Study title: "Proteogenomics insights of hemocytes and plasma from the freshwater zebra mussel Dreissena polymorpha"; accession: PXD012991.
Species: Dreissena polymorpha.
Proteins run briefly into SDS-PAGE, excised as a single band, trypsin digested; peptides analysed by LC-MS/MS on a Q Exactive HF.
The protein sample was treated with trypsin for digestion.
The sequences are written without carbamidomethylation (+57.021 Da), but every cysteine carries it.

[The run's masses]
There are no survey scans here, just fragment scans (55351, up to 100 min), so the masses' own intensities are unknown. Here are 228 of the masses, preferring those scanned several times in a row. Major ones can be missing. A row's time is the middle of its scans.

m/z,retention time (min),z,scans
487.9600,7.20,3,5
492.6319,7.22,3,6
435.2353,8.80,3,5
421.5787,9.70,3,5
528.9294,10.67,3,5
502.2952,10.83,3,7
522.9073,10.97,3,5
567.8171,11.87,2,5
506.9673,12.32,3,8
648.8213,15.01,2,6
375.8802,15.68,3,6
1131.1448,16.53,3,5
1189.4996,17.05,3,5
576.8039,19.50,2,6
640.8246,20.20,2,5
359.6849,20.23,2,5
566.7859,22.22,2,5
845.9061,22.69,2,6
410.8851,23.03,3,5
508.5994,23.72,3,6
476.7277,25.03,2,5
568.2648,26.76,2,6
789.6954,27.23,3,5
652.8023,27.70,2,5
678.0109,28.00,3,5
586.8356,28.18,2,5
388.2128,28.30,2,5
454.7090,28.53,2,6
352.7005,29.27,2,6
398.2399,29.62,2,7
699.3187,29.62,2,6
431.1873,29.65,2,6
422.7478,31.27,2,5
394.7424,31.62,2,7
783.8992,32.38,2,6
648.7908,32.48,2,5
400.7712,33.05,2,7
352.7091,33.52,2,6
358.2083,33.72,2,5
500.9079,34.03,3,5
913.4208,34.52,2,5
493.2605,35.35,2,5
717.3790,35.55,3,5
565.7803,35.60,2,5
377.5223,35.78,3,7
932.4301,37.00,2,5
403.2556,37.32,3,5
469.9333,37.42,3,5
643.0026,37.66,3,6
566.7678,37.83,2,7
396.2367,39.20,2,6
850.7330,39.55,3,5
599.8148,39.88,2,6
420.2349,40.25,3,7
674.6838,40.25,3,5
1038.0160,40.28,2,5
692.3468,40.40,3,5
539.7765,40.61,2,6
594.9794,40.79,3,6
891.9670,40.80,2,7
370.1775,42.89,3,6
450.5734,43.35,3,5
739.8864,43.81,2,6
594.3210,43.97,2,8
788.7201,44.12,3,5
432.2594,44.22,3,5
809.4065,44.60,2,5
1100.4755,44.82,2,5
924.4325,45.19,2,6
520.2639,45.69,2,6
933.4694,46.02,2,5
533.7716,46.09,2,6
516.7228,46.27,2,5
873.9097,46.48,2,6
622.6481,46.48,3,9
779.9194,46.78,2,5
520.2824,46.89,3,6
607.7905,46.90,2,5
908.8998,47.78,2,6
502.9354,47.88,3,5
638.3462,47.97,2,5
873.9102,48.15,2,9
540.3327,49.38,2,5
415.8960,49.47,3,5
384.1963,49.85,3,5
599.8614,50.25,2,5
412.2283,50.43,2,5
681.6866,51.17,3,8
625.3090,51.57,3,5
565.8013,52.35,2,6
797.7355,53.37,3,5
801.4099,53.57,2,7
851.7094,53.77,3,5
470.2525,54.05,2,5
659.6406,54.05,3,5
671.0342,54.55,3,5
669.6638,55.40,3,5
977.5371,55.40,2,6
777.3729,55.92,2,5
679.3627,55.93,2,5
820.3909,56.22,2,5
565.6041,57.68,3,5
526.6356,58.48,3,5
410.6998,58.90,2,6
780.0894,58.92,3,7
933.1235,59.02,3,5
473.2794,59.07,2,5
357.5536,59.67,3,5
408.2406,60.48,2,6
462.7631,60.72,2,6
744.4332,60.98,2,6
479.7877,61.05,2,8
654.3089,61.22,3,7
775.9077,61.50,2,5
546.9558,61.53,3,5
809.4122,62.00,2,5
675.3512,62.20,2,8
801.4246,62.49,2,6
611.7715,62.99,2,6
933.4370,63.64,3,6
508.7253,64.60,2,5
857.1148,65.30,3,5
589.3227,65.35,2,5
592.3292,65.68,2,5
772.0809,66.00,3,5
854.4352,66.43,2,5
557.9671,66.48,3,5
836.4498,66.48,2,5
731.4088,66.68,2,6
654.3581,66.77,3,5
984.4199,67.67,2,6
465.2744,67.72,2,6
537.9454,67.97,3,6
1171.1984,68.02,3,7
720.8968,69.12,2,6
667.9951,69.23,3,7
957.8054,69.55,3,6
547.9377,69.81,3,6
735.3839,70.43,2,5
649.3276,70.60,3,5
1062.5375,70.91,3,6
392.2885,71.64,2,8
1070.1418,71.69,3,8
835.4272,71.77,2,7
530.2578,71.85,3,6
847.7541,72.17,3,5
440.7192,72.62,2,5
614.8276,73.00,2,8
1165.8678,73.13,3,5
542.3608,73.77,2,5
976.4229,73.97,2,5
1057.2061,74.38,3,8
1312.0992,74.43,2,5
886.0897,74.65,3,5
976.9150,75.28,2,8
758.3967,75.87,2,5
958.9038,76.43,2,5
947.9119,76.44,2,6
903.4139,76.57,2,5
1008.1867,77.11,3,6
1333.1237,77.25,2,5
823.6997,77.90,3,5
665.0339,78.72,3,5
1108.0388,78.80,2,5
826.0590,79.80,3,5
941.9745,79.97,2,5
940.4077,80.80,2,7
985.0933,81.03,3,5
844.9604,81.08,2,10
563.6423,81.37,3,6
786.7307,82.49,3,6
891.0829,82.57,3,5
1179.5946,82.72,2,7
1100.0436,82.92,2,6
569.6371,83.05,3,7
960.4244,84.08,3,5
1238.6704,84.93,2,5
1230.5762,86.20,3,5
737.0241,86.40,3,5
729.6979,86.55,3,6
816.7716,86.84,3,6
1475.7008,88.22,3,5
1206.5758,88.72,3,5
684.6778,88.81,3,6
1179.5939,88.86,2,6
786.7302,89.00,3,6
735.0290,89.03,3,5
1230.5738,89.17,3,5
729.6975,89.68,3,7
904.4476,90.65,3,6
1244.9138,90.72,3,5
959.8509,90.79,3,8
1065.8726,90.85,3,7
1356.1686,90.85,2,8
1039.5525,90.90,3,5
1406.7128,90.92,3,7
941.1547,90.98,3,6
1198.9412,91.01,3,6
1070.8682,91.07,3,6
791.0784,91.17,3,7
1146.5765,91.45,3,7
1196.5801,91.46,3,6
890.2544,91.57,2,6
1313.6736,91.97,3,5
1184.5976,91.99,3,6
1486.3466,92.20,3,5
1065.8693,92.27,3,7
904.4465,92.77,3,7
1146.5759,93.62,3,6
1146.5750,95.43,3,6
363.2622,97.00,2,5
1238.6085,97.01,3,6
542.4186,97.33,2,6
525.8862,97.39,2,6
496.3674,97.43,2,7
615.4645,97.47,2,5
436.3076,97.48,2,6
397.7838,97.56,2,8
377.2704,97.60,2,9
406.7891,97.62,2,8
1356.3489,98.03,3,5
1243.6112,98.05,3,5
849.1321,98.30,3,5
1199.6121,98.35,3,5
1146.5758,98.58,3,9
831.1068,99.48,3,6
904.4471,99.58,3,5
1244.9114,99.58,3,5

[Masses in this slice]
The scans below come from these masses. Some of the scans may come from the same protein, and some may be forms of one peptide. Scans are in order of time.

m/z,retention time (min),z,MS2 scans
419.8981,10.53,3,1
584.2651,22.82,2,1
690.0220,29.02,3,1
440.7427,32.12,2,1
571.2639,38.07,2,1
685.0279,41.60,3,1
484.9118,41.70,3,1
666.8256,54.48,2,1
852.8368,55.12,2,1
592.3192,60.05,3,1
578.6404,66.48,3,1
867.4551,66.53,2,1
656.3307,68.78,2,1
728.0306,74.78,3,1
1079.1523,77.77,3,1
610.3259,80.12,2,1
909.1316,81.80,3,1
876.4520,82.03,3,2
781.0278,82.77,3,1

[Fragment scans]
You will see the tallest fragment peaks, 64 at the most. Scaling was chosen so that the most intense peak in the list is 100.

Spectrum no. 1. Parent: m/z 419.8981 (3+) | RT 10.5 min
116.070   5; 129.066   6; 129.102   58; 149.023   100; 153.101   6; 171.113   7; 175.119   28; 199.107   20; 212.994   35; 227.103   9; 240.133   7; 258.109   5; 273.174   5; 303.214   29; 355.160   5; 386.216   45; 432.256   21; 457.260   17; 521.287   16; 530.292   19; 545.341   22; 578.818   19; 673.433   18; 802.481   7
Fragment assignments: a2 = 171.113, y1 = 175.119, b2 = 199.107, internal-PE = 227.103, internal-EQ = 258.109, y4(2+) = 273.174, y2 = 303.214, internal-PEQ = 355.160, y9(3+) = 386.216, y3 = 432.256, y7-17(2+) = 457.260, y8-18(2+) = 521.287, y8(2+) = 530.292, y4 = 545.341, y9(2+) = 578.818, y5 = 673.433, y6 = 802.481
ID: TPEQEKIEKR (prob. 99%)
Source protein: Eukaryotic translation initiation factor 3 subunit C (DPMN_006469, A0A9D4MRZ6)

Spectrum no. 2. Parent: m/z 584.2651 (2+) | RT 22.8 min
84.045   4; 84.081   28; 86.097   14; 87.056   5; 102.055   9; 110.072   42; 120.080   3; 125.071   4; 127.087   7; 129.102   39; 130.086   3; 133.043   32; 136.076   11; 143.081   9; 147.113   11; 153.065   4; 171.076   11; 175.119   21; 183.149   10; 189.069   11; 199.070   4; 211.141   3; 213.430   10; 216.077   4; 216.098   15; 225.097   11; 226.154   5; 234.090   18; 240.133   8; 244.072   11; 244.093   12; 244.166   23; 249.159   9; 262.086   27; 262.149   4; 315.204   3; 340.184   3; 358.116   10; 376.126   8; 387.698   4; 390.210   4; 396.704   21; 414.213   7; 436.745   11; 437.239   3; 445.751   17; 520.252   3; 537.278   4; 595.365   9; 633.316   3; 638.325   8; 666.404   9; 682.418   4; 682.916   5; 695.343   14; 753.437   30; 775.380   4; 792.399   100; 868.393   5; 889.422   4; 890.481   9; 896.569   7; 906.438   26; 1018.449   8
Fragment assignments: Imm-Q-17 = 84.045, Imm-N = 87.056, Imm-F = 120.080, a1 = 133.043, y1 = 175.119, internal-TN = 216.098, a2 = 234.090, b2-18 = 244.072, b2 = 262.086, y2 = 262.149, b3-18 = 358.116, b3 = 376.126, y7-18(2+) = 387.698, y3 = 390.210, y7(2+) = 396.704, y4-17 = 520.252, y4 = 537.278, y5 = 638.325, y6 = 695.343, y7-17 = 775.380, y7 = 792.399, y8-17 = 889.422, y8 = 906.438
ID: CTNPGTFQSR (prob. 99%)
Source protein: Uncharacterized protein (DPMN_102110, A0A9D4LJX8)

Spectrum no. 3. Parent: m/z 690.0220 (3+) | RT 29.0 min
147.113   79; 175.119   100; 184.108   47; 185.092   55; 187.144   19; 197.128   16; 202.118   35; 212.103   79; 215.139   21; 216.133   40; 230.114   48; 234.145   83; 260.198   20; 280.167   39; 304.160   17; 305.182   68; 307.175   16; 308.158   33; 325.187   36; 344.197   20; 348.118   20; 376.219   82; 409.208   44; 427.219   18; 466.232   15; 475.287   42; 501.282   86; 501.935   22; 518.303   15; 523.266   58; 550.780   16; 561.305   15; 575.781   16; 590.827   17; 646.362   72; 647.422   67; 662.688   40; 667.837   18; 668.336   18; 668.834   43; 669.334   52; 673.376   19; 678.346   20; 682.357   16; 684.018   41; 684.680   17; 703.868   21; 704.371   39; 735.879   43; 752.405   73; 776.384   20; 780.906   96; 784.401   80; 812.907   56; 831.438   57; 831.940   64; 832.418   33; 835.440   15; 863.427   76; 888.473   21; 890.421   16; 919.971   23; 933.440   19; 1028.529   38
Fragment assignments: y1 = 147.113, a2 = 202.118, b2-18 = 212.103, y2-18 = 216.133, b2 = 230.114, y2 = 234.145, y3 = 305.182, b3-18 = 325.187, y4 = 376.219, b4-17 = 427.219, y5 = 475.287, b7-17 = 678.346, parent-18(3+) = 684.018, y13-64(2+) = 703.868, y13(2+) = 735.879, y14-64(2+) = 752.405, y15-64(2+) = 780.906, y14(2+) = 784.401, y15(2+) = 812.907, y16-64(2+) = 831.438, y16-64(2+)+i = 831.940, y16(2+) = 863.427, y17(2+) = 919.971
ID: QTLTGPPESM(ox)REHIVAASK (prob. 99%)
Source protein: Eukaryotic translation initiation factor 3 subunit C (DPMN_006469, A0A9D4MRZ6)

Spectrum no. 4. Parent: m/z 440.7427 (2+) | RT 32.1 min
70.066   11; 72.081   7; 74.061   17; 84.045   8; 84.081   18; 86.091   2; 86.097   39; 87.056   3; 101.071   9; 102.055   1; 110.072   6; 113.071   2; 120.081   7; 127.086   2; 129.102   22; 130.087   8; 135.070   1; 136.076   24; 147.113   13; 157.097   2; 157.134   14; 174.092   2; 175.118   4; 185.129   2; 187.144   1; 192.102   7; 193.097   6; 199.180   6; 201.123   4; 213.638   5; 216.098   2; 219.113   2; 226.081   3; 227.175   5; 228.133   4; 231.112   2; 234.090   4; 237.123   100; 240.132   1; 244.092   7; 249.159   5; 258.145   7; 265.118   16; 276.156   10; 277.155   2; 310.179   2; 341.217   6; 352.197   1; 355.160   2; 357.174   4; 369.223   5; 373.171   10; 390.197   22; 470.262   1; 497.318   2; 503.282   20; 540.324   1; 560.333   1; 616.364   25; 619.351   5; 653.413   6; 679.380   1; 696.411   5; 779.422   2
Fragment assignments: a1 = 74.061, Imm-E-18 = 84.045, Imm-K-17 = 84.081, Imm-L/I = 86.097, Imm-N = 87.056, Imm-E = 102.055, y1-18 = 129.102, y1-17 = 130.087, Imm-Y = 136.076, y1 = 147.113, internal-II-28 = 199.180, internal-NE-28 = 216.098, internal-NE-18 = 226.081, internal-II = 227.175, internal-IN = 228.133, a2 = 237.123, internal-NE = 244.092, internal-YI-28 = 249.159, y2-18 = 258.145, b2 = 265.118, y2 = 276.156, internal-YI = 277.155, internal-IIN = 341.217, internal-INE = 357.174, y3-17 = 373.171, y3 = 390.197, internal-IINE = 470.262, y4 = 503.282, y5 = 616.364, y6 = 779.422
ID: TYIINEK (prob. 99%)
Source protein: Eukaryotic translation initiation factor 3 subunit C (DPMN_006469, A0A9D4MRZ6)

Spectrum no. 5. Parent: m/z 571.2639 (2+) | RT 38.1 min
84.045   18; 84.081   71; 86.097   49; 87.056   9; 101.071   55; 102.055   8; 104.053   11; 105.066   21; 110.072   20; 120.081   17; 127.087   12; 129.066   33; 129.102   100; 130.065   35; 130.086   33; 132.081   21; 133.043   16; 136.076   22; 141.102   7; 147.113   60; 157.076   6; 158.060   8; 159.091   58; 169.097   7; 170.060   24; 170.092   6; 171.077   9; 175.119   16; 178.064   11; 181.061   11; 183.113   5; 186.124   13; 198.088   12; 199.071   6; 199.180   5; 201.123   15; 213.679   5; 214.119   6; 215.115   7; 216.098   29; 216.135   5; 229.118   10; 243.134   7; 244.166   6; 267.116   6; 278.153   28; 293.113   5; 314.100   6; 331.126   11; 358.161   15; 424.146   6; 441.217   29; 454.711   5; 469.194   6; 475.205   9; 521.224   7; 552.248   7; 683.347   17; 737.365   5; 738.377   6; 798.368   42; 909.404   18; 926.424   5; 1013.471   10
Fragment assignments: Imm-E-18 = 84.045, Imm-K-17 = 84.081, Imm-L/I = 86.097, a2 = 101.071, Imm-E = 102.055, Imm-M = 104.053, b2 = 129.066, y1-18 = 129.102, y1-17 = 130.086, Imm-Y = 136.076, y1 = 147.113, b3-18 = 198.088, internal-DL-28 = 201.123, b3 = 216.098, internal-DL = 229.118, internal-LE = 243.134, y2 = 278.153, internal-EY = 293.113, internal-SQD = 331.126, internal-DLE = 358.161, y3 = 441.217, y7-18(2+) = 454.711, internal-DLEY = 521.224, y4-18 = 552.248, y5 = 683.347, y6 = 798.368, y7-17 = 909.404, y7 = 926.424, y8 = 1013.471
ID: GASQDLEYMK (prob. 99%)
Source protein: Caspase family p20 domain-containing protein (DPMN_035546, A0A9D4M9V7)

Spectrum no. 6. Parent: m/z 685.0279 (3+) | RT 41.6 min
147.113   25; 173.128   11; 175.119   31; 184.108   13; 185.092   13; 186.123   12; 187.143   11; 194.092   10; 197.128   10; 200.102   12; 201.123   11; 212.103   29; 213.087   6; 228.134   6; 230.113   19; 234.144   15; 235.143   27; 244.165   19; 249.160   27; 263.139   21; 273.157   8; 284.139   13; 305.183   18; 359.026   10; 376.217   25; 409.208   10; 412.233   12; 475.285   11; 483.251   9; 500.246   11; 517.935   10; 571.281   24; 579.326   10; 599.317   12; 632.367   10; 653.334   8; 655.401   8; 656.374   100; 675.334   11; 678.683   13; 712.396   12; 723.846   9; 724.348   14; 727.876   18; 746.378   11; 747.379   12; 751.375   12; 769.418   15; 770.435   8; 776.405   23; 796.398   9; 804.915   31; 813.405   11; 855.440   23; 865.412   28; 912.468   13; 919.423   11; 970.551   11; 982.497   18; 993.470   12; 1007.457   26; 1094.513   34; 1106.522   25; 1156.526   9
Fragment assignments: y1 = 147.113, b2-18 = 212.103, b2-17 = 213.087, b2 = 230.113, y2 = 234.144, y3 = 305.183, y4 = 376.217, y5 = 475.285, b5-18 = 483.251, parent-18(3+) = 678.683, b13-18(2+) = 723.846, b13-17(2+) = 724.348, y13(2+) = 727.876, y14(2+) = 776.405, y15-17(2+) = 796.398, y15(2+) = 804.915, y16(2+) = 855.440
ID: QTLTGPPESMREHIVAASK isolated at M+1 (prob. 99%)
Source protein: Eukaryotic translation initiation factor 3 subunit C (DPMN_006469, A0A9D4MRZ6)

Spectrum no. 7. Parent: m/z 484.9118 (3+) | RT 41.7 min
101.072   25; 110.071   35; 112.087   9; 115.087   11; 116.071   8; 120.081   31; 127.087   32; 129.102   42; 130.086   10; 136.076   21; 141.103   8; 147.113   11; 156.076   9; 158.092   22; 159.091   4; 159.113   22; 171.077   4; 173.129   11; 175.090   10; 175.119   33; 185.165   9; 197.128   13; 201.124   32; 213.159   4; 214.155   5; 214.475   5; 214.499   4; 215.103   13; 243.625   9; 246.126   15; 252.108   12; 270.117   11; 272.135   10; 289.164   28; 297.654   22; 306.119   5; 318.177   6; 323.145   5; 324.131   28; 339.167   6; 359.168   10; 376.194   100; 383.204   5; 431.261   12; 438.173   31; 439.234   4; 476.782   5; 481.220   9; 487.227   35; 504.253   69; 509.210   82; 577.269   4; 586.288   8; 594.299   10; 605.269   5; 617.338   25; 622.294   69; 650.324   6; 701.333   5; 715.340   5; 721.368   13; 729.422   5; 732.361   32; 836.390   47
Fragment assignments: Imm-Q = 101.072, Imm-H = 110.071, Imm-R-17 = 112.087, y1-17 = 158.092, y1 = 175.119, internal-LV-28 = 185.165, internal-LV = 213.159, internal-VD = 215.103, y5-18(2+) = 243.625, internal-HN = 252.108, y3-17 = 272.135, y3 = 289.164, b3-18 = 306.119, internal-AHN = 323.145, b3 = 324.131, y4-17 = 359.168, y4 = 376.194, b4 = 438.173, y5-17 = 487.227, y5 = 504.253, b5 = 509.210, a6 = 594.299, b6-17 = 605.269, y6 = 617.338, b6 = 622.294, y7-17 = 715.340, b7 = 721.368, y7 = 732.361, b8 = 836.390
ID: DAHNALVDIQSGGR (prob. 99%)
Source protein: Eukaryotic translation initiation factor 3 subunit C (DPMN_006469, A0A9D4MRZ6)

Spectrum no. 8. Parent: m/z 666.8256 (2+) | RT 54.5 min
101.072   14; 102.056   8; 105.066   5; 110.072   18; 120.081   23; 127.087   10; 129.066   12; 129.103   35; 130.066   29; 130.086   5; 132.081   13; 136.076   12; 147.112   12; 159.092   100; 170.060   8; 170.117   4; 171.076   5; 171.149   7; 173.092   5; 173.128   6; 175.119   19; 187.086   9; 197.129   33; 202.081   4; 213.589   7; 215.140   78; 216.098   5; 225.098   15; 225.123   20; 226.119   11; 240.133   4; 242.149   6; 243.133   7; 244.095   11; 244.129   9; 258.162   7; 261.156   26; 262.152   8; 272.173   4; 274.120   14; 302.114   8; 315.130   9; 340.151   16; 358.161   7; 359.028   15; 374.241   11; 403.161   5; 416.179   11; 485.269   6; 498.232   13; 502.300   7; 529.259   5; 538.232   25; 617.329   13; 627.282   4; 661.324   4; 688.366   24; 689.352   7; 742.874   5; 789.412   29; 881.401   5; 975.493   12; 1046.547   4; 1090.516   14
Fragment assignments: Imm-Q = 101.072, a1 = 102.056, y1-18 = 129.103, y1-17 = 130.086, y1 = 147.112, Imm-W = 159.092, internal-TA = 173.092, a2 = 215.140, internal-DQ-28 = 216.098, b2-18 = 225.123, internal-QI = 242.149, b2 = 243.133, internal-DQ = 244.095, y2-17 = 244.129, y2 = 261.156, internal-DW-28 = 274.120, internal-DW = 302.114, internal-ADQ = 315.130, b3-18 = 340.151, b3 = 358.161, y3 = 374.241, internal-DWT = 403.161, internal-TADQ = 416.179, y4-17 = 485.269, y4 = 502.300, y5 = 617.329, b5-18 = 627.282, y6 = 688.366, y7 = 789.412, y8 = 975.493, y9 = 1090.516
ID: EIDWTADQINK (prob. 99%)
Source protein: Uncharacterized protein (DPMN_076841, A0A9D3YMB4)

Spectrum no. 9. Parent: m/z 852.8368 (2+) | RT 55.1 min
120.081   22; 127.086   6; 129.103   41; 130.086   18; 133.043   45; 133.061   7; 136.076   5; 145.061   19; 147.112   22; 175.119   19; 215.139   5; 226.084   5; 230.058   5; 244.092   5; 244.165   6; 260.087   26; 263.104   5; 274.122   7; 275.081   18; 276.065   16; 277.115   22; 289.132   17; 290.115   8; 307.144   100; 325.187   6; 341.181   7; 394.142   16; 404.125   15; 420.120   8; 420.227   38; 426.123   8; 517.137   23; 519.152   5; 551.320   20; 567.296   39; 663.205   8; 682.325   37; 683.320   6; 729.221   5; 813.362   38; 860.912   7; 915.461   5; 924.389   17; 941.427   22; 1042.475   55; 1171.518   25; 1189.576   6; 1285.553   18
Fragment assignments: Imm-F = 120.081, y1-18 = 129.103, y1-17 = 130.086, Imm-C(cam) = 133.043, b2 = 145.061, y1 = 147.112, internal-NE-18 = 226.084, internal-NE = 244.092, b3 = 260.087, internal-DF = 263.104, internal-LC = 274.122, internal-CN = 275.081, internal-DC = 276.065, y2-18 = 289.132, y2-17 = 290.115, y2 = 307.144, internal-MDF = 394.142, internal-CNE = 404.125, b4 = 420.120, y3 = 420.227, b5-17 = 517.137, internal-DCNE = 519.152, y4 = 567.296, b6 = 663.205, y5 = 682.325, y6 = 813.362, y7-17 = 924.389, y7 = 941.427, y8 = 1042.475, y9 = 1171.518, y10 = 1285.553
ID: SGDCNETQMDFLCK (prob. 99%)
Source protein: Eukaryotic translation initiation factor 3 subunit C (DPMN_006469, A0A9D4MRZ6)

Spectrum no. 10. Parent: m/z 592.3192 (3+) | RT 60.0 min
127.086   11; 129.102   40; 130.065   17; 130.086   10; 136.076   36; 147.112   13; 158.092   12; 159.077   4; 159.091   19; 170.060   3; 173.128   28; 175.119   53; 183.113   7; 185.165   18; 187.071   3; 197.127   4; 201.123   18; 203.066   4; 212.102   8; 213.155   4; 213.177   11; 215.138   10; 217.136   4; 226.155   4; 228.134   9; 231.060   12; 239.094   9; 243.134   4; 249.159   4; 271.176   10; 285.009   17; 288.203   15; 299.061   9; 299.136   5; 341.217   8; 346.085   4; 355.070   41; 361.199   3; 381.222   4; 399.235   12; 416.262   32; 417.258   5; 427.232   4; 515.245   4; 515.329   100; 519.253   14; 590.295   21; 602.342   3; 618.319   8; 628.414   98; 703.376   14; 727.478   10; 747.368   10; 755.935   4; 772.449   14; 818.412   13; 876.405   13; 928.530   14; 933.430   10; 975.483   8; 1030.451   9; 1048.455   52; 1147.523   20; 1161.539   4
Fragment assignments: Imm-Y = 136.076, y1-17 = 158.092, y1 = 175.119, internal-DD-28 = 203.066, internal-PN = 212.102, b2 = 226.155, internal-VQ = 228.134, internal-DD = 231.060, y2-17 = 271.176, y2 = 288.203, internal-PNS = 299.136, internal-IVQ = 341.217, internal-DDD = 346.085, y3-17 = 399.235, y3 = 416.262, b4 = 427.232, y4 = 515.329, b5 = 590.295, y5 = 628.414, b6 = 703.376, y6 = 727.478, b7 = 818.412, b8 = 933.430, b9-18 = 1030.451, b9 = 1048.455, b10 = 1147.523
ID: KPNSYIDDDVIVQLR (prob. 99%)
Source protein: Uncharacterized protein (DPMN_102110, A0A9D4LJX8)

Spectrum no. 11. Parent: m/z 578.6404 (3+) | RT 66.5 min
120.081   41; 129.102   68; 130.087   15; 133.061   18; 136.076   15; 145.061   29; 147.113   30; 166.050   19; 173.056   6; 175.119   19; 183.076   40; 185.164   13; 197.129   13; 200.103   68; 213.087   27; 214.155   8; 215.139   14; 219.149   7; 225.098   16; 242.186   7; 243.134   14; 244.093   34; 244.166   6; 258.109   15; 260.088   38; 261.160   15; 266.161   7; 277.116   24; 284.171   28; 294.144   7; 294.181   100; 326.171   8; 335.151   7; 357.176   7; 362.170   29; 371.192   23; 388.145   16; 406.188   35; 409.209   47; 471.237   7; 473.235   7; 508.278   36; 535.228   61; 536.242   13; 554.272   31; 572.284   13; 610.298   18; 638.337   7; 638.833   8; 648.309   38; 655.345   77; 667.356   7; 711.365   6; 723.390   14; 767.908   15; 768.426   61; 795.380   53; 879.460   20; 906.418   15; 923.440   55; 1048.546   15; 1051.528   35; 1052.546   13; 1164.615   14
Fragment assignments: Imm-F = 120.081, y1 = 175.119, b2-17 = 183.076, b2 = 200.103, y2 = 335.151, internal-QLE = 371.192, y3 = 406.188, y4 = 535.228, y10-17(2+) = 638.337, y5 = 648.309, y11(2+) = 711.365, y12(2+) = 767.908, y6 = 795.380, y7-17 = 906.418, y7 = 923.440, y8 = 1051.528, y9 = 1164.615
ID: AQLEQLKQFIEACR (prob. 99%)
Source protein: Hsp70-interacting protein N-terminal domain-containing protein (DPMN_115485, A0A9D4QTE1)
Further peaks fit a co-eluting peptide: SGDQLFVDFK (2+, m/z 578.29): b2 = 145.061, y1 = 147.113, b3 = 260.088, y2 = 294.181, b4 = 388.145, y3 = 409.209, y4 = 508.278, y5 = 655.345, y6 = 768.426

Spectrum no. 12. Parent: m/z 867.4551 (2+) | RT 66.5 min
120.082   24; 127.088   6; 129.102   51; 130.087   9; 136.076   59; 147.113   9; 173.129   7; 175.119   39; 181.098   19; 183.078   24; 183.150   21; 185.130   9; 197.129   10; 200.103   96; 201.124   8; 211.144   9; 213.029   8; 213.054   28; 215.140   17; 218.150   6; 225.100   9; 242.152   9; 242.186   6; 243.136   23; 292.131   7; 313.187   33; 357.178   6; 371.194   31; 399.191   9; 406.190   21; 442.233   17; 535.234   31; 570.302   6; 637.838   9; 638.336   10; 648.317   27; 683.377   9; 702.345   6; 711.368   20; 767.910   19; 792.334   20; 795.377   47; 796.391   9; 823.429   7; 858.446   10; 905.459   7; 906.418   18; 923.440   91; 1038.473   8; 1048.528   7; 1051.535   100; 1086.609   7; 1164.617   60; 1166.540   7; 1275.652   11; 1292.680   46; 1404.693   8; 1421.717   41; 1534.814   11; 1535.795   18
Same neutral mass as scan 11, at another charge and at about the same time. Shared peaks include scan 11's y4, y5, y6, y7, y8, y9, y11(2+) and y12(2+).
Fragment assignments: Imm-F = 120.082, y1 = 175.119, b2-17 = 183.078, b2 = 200.103, internal-LE-28 = 215.140, internal-QL = 242.152, internal-LK = 242.186, internal-LE = 243.136, b3 = 313.187, internal-QLE = 371.194, y3 = 406.190, b4 = 442.233, y4 = 535.234, y10-18(2+) = 637.838, y10-17(2+) = 638.336, y5 = 648.317, b6 = 683.377, y11-18(2+) = 702.345, y11(2+) = 711.368, y12(2+) = 767.910, y6 = 795.377, y13-17(2+) = 823.429, parent-18(2+) = 858.446, y7-17 = 906.418, y7 = 923.440, y8 = 1051.535, b9 = 1086.609, y9 = 1164.617, y10-17 = 1275.652, y10 = 1292.680, y11-17 = 1404.693, y11 = 1421.717, y12 = 1534.814
ID: AQLEQLKQFIEACR (prob. 99%)
Source protein: Hsp70-interacting protein N-terminal domain-containing protein (DPMN_115485, A0A9D4QTE1)

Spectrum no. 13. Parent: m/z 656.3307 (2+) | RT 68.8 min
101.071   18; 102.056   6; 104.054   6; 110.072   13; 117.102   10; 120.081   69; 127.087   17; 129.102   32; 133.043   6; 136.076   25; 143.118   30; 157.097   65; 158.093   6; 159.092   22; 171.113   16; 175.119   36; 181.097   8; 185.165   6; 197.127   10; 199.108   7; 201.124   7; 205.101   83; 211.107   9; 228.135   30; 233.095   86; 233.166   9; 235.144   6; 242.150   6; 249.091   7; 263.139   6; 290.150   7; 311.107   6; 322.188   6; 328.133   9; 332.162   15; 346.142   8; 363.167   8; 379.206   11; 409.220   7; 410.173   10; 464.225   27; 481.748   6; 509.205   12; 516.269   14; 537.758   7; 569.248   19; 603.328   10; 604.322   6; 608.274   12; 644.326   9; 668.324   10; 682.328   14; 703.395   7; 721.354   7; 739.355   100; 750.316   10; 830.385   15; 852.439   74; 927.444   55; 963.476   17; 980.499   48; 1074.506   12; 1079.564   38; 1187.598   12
Fragment assignments: Imm-Q = 101.071, Imm-M = 104.054, Imm-F = 120.081, Imm-C(cam) = 133.043, internal-LG-28 = 143.118, y1-17 = 158.093, internal-LG = 171.113, y1 = 175.119, a2 = 205.101, internal-VQ = 228.135, b2 = 233.095, internal-QL = 242.150, y2 = 322.188, b3 = 332.162, y3 = 409.220, y8-18(2+) = 481.748, y4 = 569.248, y5 = 682.328, y6 = 739.355, y7 = 852.439, y8-17 = 963.476, y8 = 980.499, y9 = 1079.564
ID: TMVQLGLCSFR (prob. 99%)
Source protein: Eukaryotic translation initiation factor 3 subunit C (DPMN_006469, A0A9D4MRZ6)

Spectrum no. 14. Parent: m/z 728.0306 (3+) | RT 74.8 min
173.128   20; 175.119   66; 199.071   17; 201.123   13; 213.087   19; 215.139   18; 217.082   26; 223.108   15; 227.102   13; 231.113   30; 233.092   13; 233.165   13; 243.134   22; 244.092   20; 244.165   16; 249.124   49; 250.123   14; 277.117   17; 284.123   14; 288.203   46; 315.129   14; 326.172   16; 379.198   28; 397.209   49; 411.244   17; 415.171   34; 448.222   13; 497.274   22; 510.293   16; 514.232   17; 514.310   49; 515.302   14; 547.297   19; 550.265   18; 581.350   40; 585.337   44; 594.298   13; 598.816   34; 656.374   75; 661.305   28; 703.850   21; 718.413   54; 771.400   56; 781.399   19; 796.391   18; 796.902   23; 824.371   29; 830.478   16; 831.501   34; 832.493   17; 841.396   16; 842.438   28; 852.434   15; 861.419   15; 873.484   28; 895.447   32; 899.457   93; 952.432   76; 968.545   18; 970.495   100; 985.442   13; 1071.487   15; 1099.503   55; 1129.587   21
Fragment assignments: y1 = 175.119, internal-EI-28 = 215.139, internal-PE = 227.102, internal-EI = 243.134, internal-GAD = 244.092, y2 = 288.203, internal-AGAD = 315.129, b3 = 415.171, y4-17 = 497.274, y5 = 585.337, y6 = 656.374, b5 = 661.305, y7 = 771.400, b6 = 824.371, y8 = 842.438, y9 = 899.457, b7 = 952.432, y10 = 970.495, b8 = 1099.503
ID: NYHVFYQFIAGADAAPEIR (prob. 99%)
Source protein: Uncharacterized protein (DPMN_102110, A0A9D4LJX8)

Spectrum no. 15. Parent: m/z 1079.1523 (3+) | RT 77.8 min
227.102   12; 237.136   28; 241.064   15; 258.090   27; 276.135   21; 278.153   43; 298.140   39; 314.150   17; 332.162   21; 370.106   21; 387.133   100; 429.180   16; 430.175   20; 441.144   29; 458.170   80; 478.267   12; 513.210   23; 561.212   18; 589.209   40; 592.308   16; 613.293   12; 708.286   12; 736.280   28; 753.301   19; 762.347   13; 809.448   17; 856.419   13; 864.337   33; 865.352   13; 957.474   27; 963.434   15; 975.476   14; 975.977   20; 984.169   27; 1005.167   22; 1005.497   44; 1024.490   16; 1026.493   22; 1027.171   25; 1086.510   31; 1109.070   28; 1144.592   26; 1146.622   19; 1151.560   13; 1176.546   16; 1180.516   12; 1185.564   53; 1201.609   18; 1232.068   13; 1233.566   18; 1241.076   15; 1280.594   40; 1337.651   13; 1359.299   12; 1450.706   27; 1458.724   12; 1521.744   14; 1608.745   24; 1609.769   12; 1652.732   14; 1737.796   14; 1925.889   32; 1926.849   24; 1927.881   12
Fragment assignments: nothing assigned
ID: no peptide assigned

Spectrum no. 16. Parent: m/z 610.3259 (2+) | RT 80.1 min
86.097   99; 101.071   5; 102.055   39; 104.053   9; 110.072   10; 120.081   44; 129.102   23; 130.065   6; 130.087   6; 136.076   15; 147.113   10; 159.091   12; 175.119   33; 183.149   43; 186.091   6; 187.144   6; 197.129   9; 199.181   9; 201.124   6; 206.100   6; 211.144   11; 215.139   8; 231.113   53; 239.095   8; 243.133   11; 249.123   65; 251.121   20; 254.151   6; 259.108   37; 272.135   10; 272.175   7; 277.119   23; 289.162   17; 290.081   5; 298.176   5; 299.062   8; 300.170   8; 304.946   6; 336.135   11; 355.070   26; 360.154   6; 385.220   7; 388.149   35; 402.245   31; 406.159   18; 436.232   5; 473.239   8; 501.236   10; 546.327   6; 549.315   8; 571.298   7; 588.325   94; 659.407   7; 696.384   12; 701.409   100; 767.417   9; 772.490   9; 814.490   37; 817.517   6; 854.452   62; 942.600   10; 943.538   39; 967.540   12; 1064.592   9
Fragment assignments: Imm-L/I = 86.097, a1 = 102.055, Imm-F = 120.081, Imm-W = 159.091, y1 = 175.119, internal-EI-28 = 215.139, internal-EI = 243.133, a2 = 249.123, b2-18 = 259.108, y2-17 = 272.135, internal-IW-28 = 272.175, b2 = 277.119, y2 = 289.162, internal-IW = 300.170, y3-17 = 385.220, b3-18 = 388.149, y3 = 402.245, b3 = 406.159, b4-18 = 501.236, y4-17 = 571.298, y4 = 588.325, y5 = 701.409, y6 = 814.490, y7 = 943.538
ID: EFEIIWLNR (prob. 99%)
Source protein: Caspase family p20 domain-containing protein (DPMN_035546, A0A9D4M9V7)

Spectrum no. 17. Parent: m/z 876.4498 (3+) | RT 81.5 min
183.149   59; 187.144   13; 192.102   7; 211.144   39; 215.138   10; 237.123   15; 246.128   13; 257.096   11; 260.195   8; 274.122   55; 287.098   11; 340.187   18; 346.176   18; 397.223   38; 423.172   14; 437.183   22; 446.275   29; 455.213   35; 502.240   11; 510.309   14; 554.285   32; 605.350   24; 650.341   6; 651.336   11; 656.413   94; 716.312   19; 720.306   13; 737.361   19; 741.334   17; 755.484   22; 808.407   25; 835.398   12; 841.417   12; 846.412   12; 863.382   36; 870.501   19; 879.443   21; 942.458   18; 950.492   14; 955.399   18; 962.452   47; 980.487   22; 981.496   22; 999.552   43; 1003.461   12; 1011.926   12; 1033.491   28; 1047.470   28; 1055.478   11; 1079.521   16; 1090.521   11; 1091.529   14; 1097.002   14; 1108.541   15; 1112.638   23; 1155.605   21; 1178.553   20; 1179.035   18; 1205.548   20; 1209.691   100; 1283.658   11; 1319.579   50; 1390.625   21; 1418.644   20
Fragment assignments: internal-PL-28 = 183.149, internal-PL = 211.144, a2 = 237.123, y2 = 260.195, internal-GDN = 287.098, internal-PLE = 340.187, internal-PIW = 397.223, y3 = 446.275, internal-PLED = 455.213, internal-PIWI = 510.309, internal-PLEDV = 554.285, y10(2+) = 605.350, internal-PLEDVP = 651.336, y5 = 656.413, b5 = 716.312, y6 = 755.484, b6 = 863.382, y7 = 870.501, b7 = 962.452, y8 = 999.552, b8 = 1033.491, b9 = 1090.521, b19(2+) = 1091.529, y9 = 1112.638, b10 = 1205.548, y10 = 1209.691, b11 = 1319.579, b12 = 1418.644
ID: YTWQHFVAGDNVPLEDVPIWIK (prob. 99%)
Source protein: Caspase family p20 domain-containing protein (DPMN_035546, A0A9D4M9V7)

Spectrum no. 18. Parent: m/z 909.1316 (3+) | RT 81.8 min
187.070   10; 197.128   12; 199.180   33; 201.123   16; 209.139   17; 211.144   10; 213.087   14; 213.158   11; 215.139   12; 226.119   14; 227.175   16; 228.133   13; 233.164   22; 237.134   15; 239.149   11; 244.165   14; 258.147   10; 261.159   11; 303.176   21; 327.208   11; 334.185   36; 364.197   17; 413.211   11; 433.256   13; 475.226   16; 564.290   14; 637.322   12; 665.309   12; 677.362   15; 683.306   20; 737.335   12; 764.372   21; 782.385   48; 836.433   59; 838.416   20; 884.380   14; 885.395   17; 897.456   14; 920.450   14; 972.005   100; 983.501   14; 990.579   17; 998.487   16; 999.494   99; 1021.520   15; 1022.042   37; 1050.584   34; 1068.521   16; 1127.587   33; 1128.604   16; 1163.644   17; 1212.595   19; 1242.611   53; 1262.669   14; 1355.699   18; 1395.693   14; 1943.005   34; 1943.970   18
Fragment assignments: b2 = 187.070, internal-PV = 197.128, internal-LL-28 = 199.180, internal-VH-28 = 209.139, internal-PL = 211.144, internal-LT = 215.139, internal-LL = 227.175, internal-FL-28 = 233.164, internal-VH = 237.134, internal-FL = 261.159, internal-PVH = 334.185, internal-PVHV = 433.256, y9(2+) = 564.290, b6-18 = 665.309, b6 = 683.306, b7-18 = 764.372, b7 = 782.385, y7 = 836.433, y16(2+) = 972.005, y8 = 999.494, y17(2+) = 1021.520, b18(2+) = 1068.521, y9 = 1127.587, y10 = 1242.611, y11 = 1355.699, y16 = 1943.005
ID: EGYPVHVPLETFLDKYSCLLTSR isolated at M+1 (prob. 90%)
Source protein: Uncharacterized protein (DPMN_102110, A0A9D4LJX8)

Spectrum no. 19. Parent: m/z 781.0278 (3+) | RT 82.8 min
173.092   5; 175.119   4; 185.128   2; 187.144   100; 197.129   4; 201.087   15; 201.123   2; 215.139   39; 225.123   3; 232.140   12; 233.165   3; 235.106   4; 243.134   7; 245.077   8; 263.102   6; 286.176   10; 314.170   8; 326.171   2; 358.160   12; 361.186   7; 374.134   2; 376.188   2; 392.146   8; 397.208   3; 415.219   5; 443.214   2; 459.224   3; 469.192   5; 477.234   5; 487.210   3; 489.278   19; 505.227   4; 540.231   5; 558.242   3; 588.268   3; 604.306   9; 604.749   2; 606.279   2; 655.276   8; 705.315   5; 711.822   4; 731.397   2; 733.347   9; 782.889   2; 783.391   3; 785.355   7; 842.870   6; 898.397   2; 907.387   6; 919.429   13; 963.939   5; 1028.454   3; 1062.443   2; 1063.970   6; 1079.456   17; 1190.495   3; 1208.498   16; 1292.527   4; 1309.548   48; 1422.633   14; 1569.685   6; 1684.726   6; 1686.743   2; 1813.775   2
Fragment assignments: internal-AE-28 = 173.092, y1 = 175.119, internal-LA = 185.128, a2 = 187.144, b2-18 = 197.129, internal-AE = 201.087, b2 = 215.139, internal-EL-18 = 225.123, y2 = 232.140, internal-DF-28 = 235.106, internal-EL = 243.134, internal-ED = 245.077, internal-DF = 263.102, b3 = 286.176, internal-LAE = 314.170, internal-LED = 358.160, y3 = 361.186, internal-EDF-18 = 374.134, internal-DFI = 376.188, internal-EDF = 392.146, b4-18 = 397.208, b4 = 415.219, internal-AELE = 443.214, internal-DFIT = 477.234, y4 = 489.278, internal-LEDF = 505.227, y8(2+) = 540.231, y5 = 604.306, y9(2+) = 604.749, y10(2+) = 655.276, y11(2+) = 711.822, y6 = 733.347, y12(2+) = 785.355, y13(2+) = 842.870, y14(2+) = 907.387, y15(2+) = 963.939, y16(2+) = 1028.454, y8-17 = 1062.443, y17(2+) = 1063.970, y8 = 1079.456, y9-18 = 1190.495, y9 = 1208.498, y10-17 = 1292.527, y10 = 1309.548, b12 = 1422.633, y12 = 1569.685, y13 = 1684.726, y14 = 1813.775
ID: TLAELEDFITECWEDKEGR (prob. 99%)
Source protein: Eukaryotic translation initiation factor 3 subunit C (DPMN_006469, A0A9D4MRZ6)

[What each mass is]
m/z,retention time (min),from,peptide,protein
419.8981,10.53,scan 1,TPEQEKIEKR,Eukaryotic translation initiation factor 3 subunit C (A0A9D4MRZ6)
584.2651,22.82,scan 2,CTNPGTFQSR,Uncharacterized protein (A0A9D4LJX8)
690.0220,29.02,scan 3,QTLTGPPESM(ox)REHIVAASK,Eukaryotic translation initiation factor 3 subunit C (A0A9D4MRZ6)
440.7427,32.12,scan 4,TYIINEK,Eukaryotic translation initiation factor 3 subunit C (A0A9D4MRZ6)
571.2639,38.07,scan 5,GASQDLEYMK,Caspase family p20 domain-containing protein (A0A9D4M9V7)
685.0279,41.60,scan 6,QTLTGPPESMREHIVAASK isolated at M+1,Eukaryotic translation initiation factor 3 subunit C (A0A9D4MRZ6)
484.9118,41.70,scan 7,DAHNALVDIQSGGR,Eukaryotic translation initiation factor 3 subunit C (A0A9D4MRZ6)
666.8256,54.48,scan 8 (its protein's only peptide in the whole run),EIDWTADQINK,Uncharacterized protein (A0A9D3YMB4) (rests on one peptide)
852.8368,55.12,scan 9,SGDCNETQMDFLCK,Eukaryotic translation initiation factor 3 subunit C (A0A9D4MRZ6)
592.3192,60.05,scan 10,KPNSYIDDDVIVQLR,Uncharacterized protein (A0A9D4LJX8)
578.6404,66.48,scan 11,AQLEQLKQFIEACR,Hsp70-interacting protein N-terminal domain-containing protein (A0A9D4QTE1)
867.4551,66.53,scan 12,AQLEQLKQFIEACR,Hsp70-interacting protein N-terminal domain-containing protein (A0A9D4QTE1)
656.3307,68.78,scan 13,TMVQLGLCSFR,Eukaryotic translation initiation factor 3 subunit C (A0A9D4MRZ6)
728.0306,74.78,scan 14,NYHVFYQFIAGADAAPEIR,Uncharacterized protein (A0A9D4LJX8)
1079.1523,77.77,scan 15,unlabelled,-
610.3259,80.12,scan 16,EFEIIWLNR,Caspase family p20 domain-containing protein (A0A9D4M9V7)
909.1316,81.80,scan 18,EGYPVHVPLETFLDKYSCLLTSR isolated at M+1,Uncharacterized protein (A0A9D4LJX8)
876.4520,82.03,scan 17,YTWQHFVAGDNVPLEDVPIWIK,Caspase family p20 domain-containing protein (A0A9D4M9V7)
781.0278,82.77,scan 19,TLAELEDFITECWEDKEGR,Eukaryotic translation initiation factor 3 subunit C (A0A9D4MRZ6)

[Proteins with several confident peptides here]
- Scans 1, 3, 4, 6, 7, 9, 13 and 19: 7 peptides of Eukaryotic translation initiation factor 3 subunit C (DPMN_006469, A0A9D4MRZ6). These scans cover residues 158-176, 543-556, 615-625, 631-644, 662-671, 727-745 and 757-763 of its 924 residues.
- Scans 2, 10, 14 and 18: 4 peptides of Uncharacterized protein (DPMN_102110, A0A9D4LJX8). These scans cover residues 164-182, 331-340, 566-580 and 593-615 of its 1249 residues.
- Scans 5, 16 and 17: 3 peptides of Caspase family p20 domain-containing protein (DPMN_035546, A0A9D4M9V7). These scans cover residues 39-48, 219-227 and 333-354 of its 363 residues.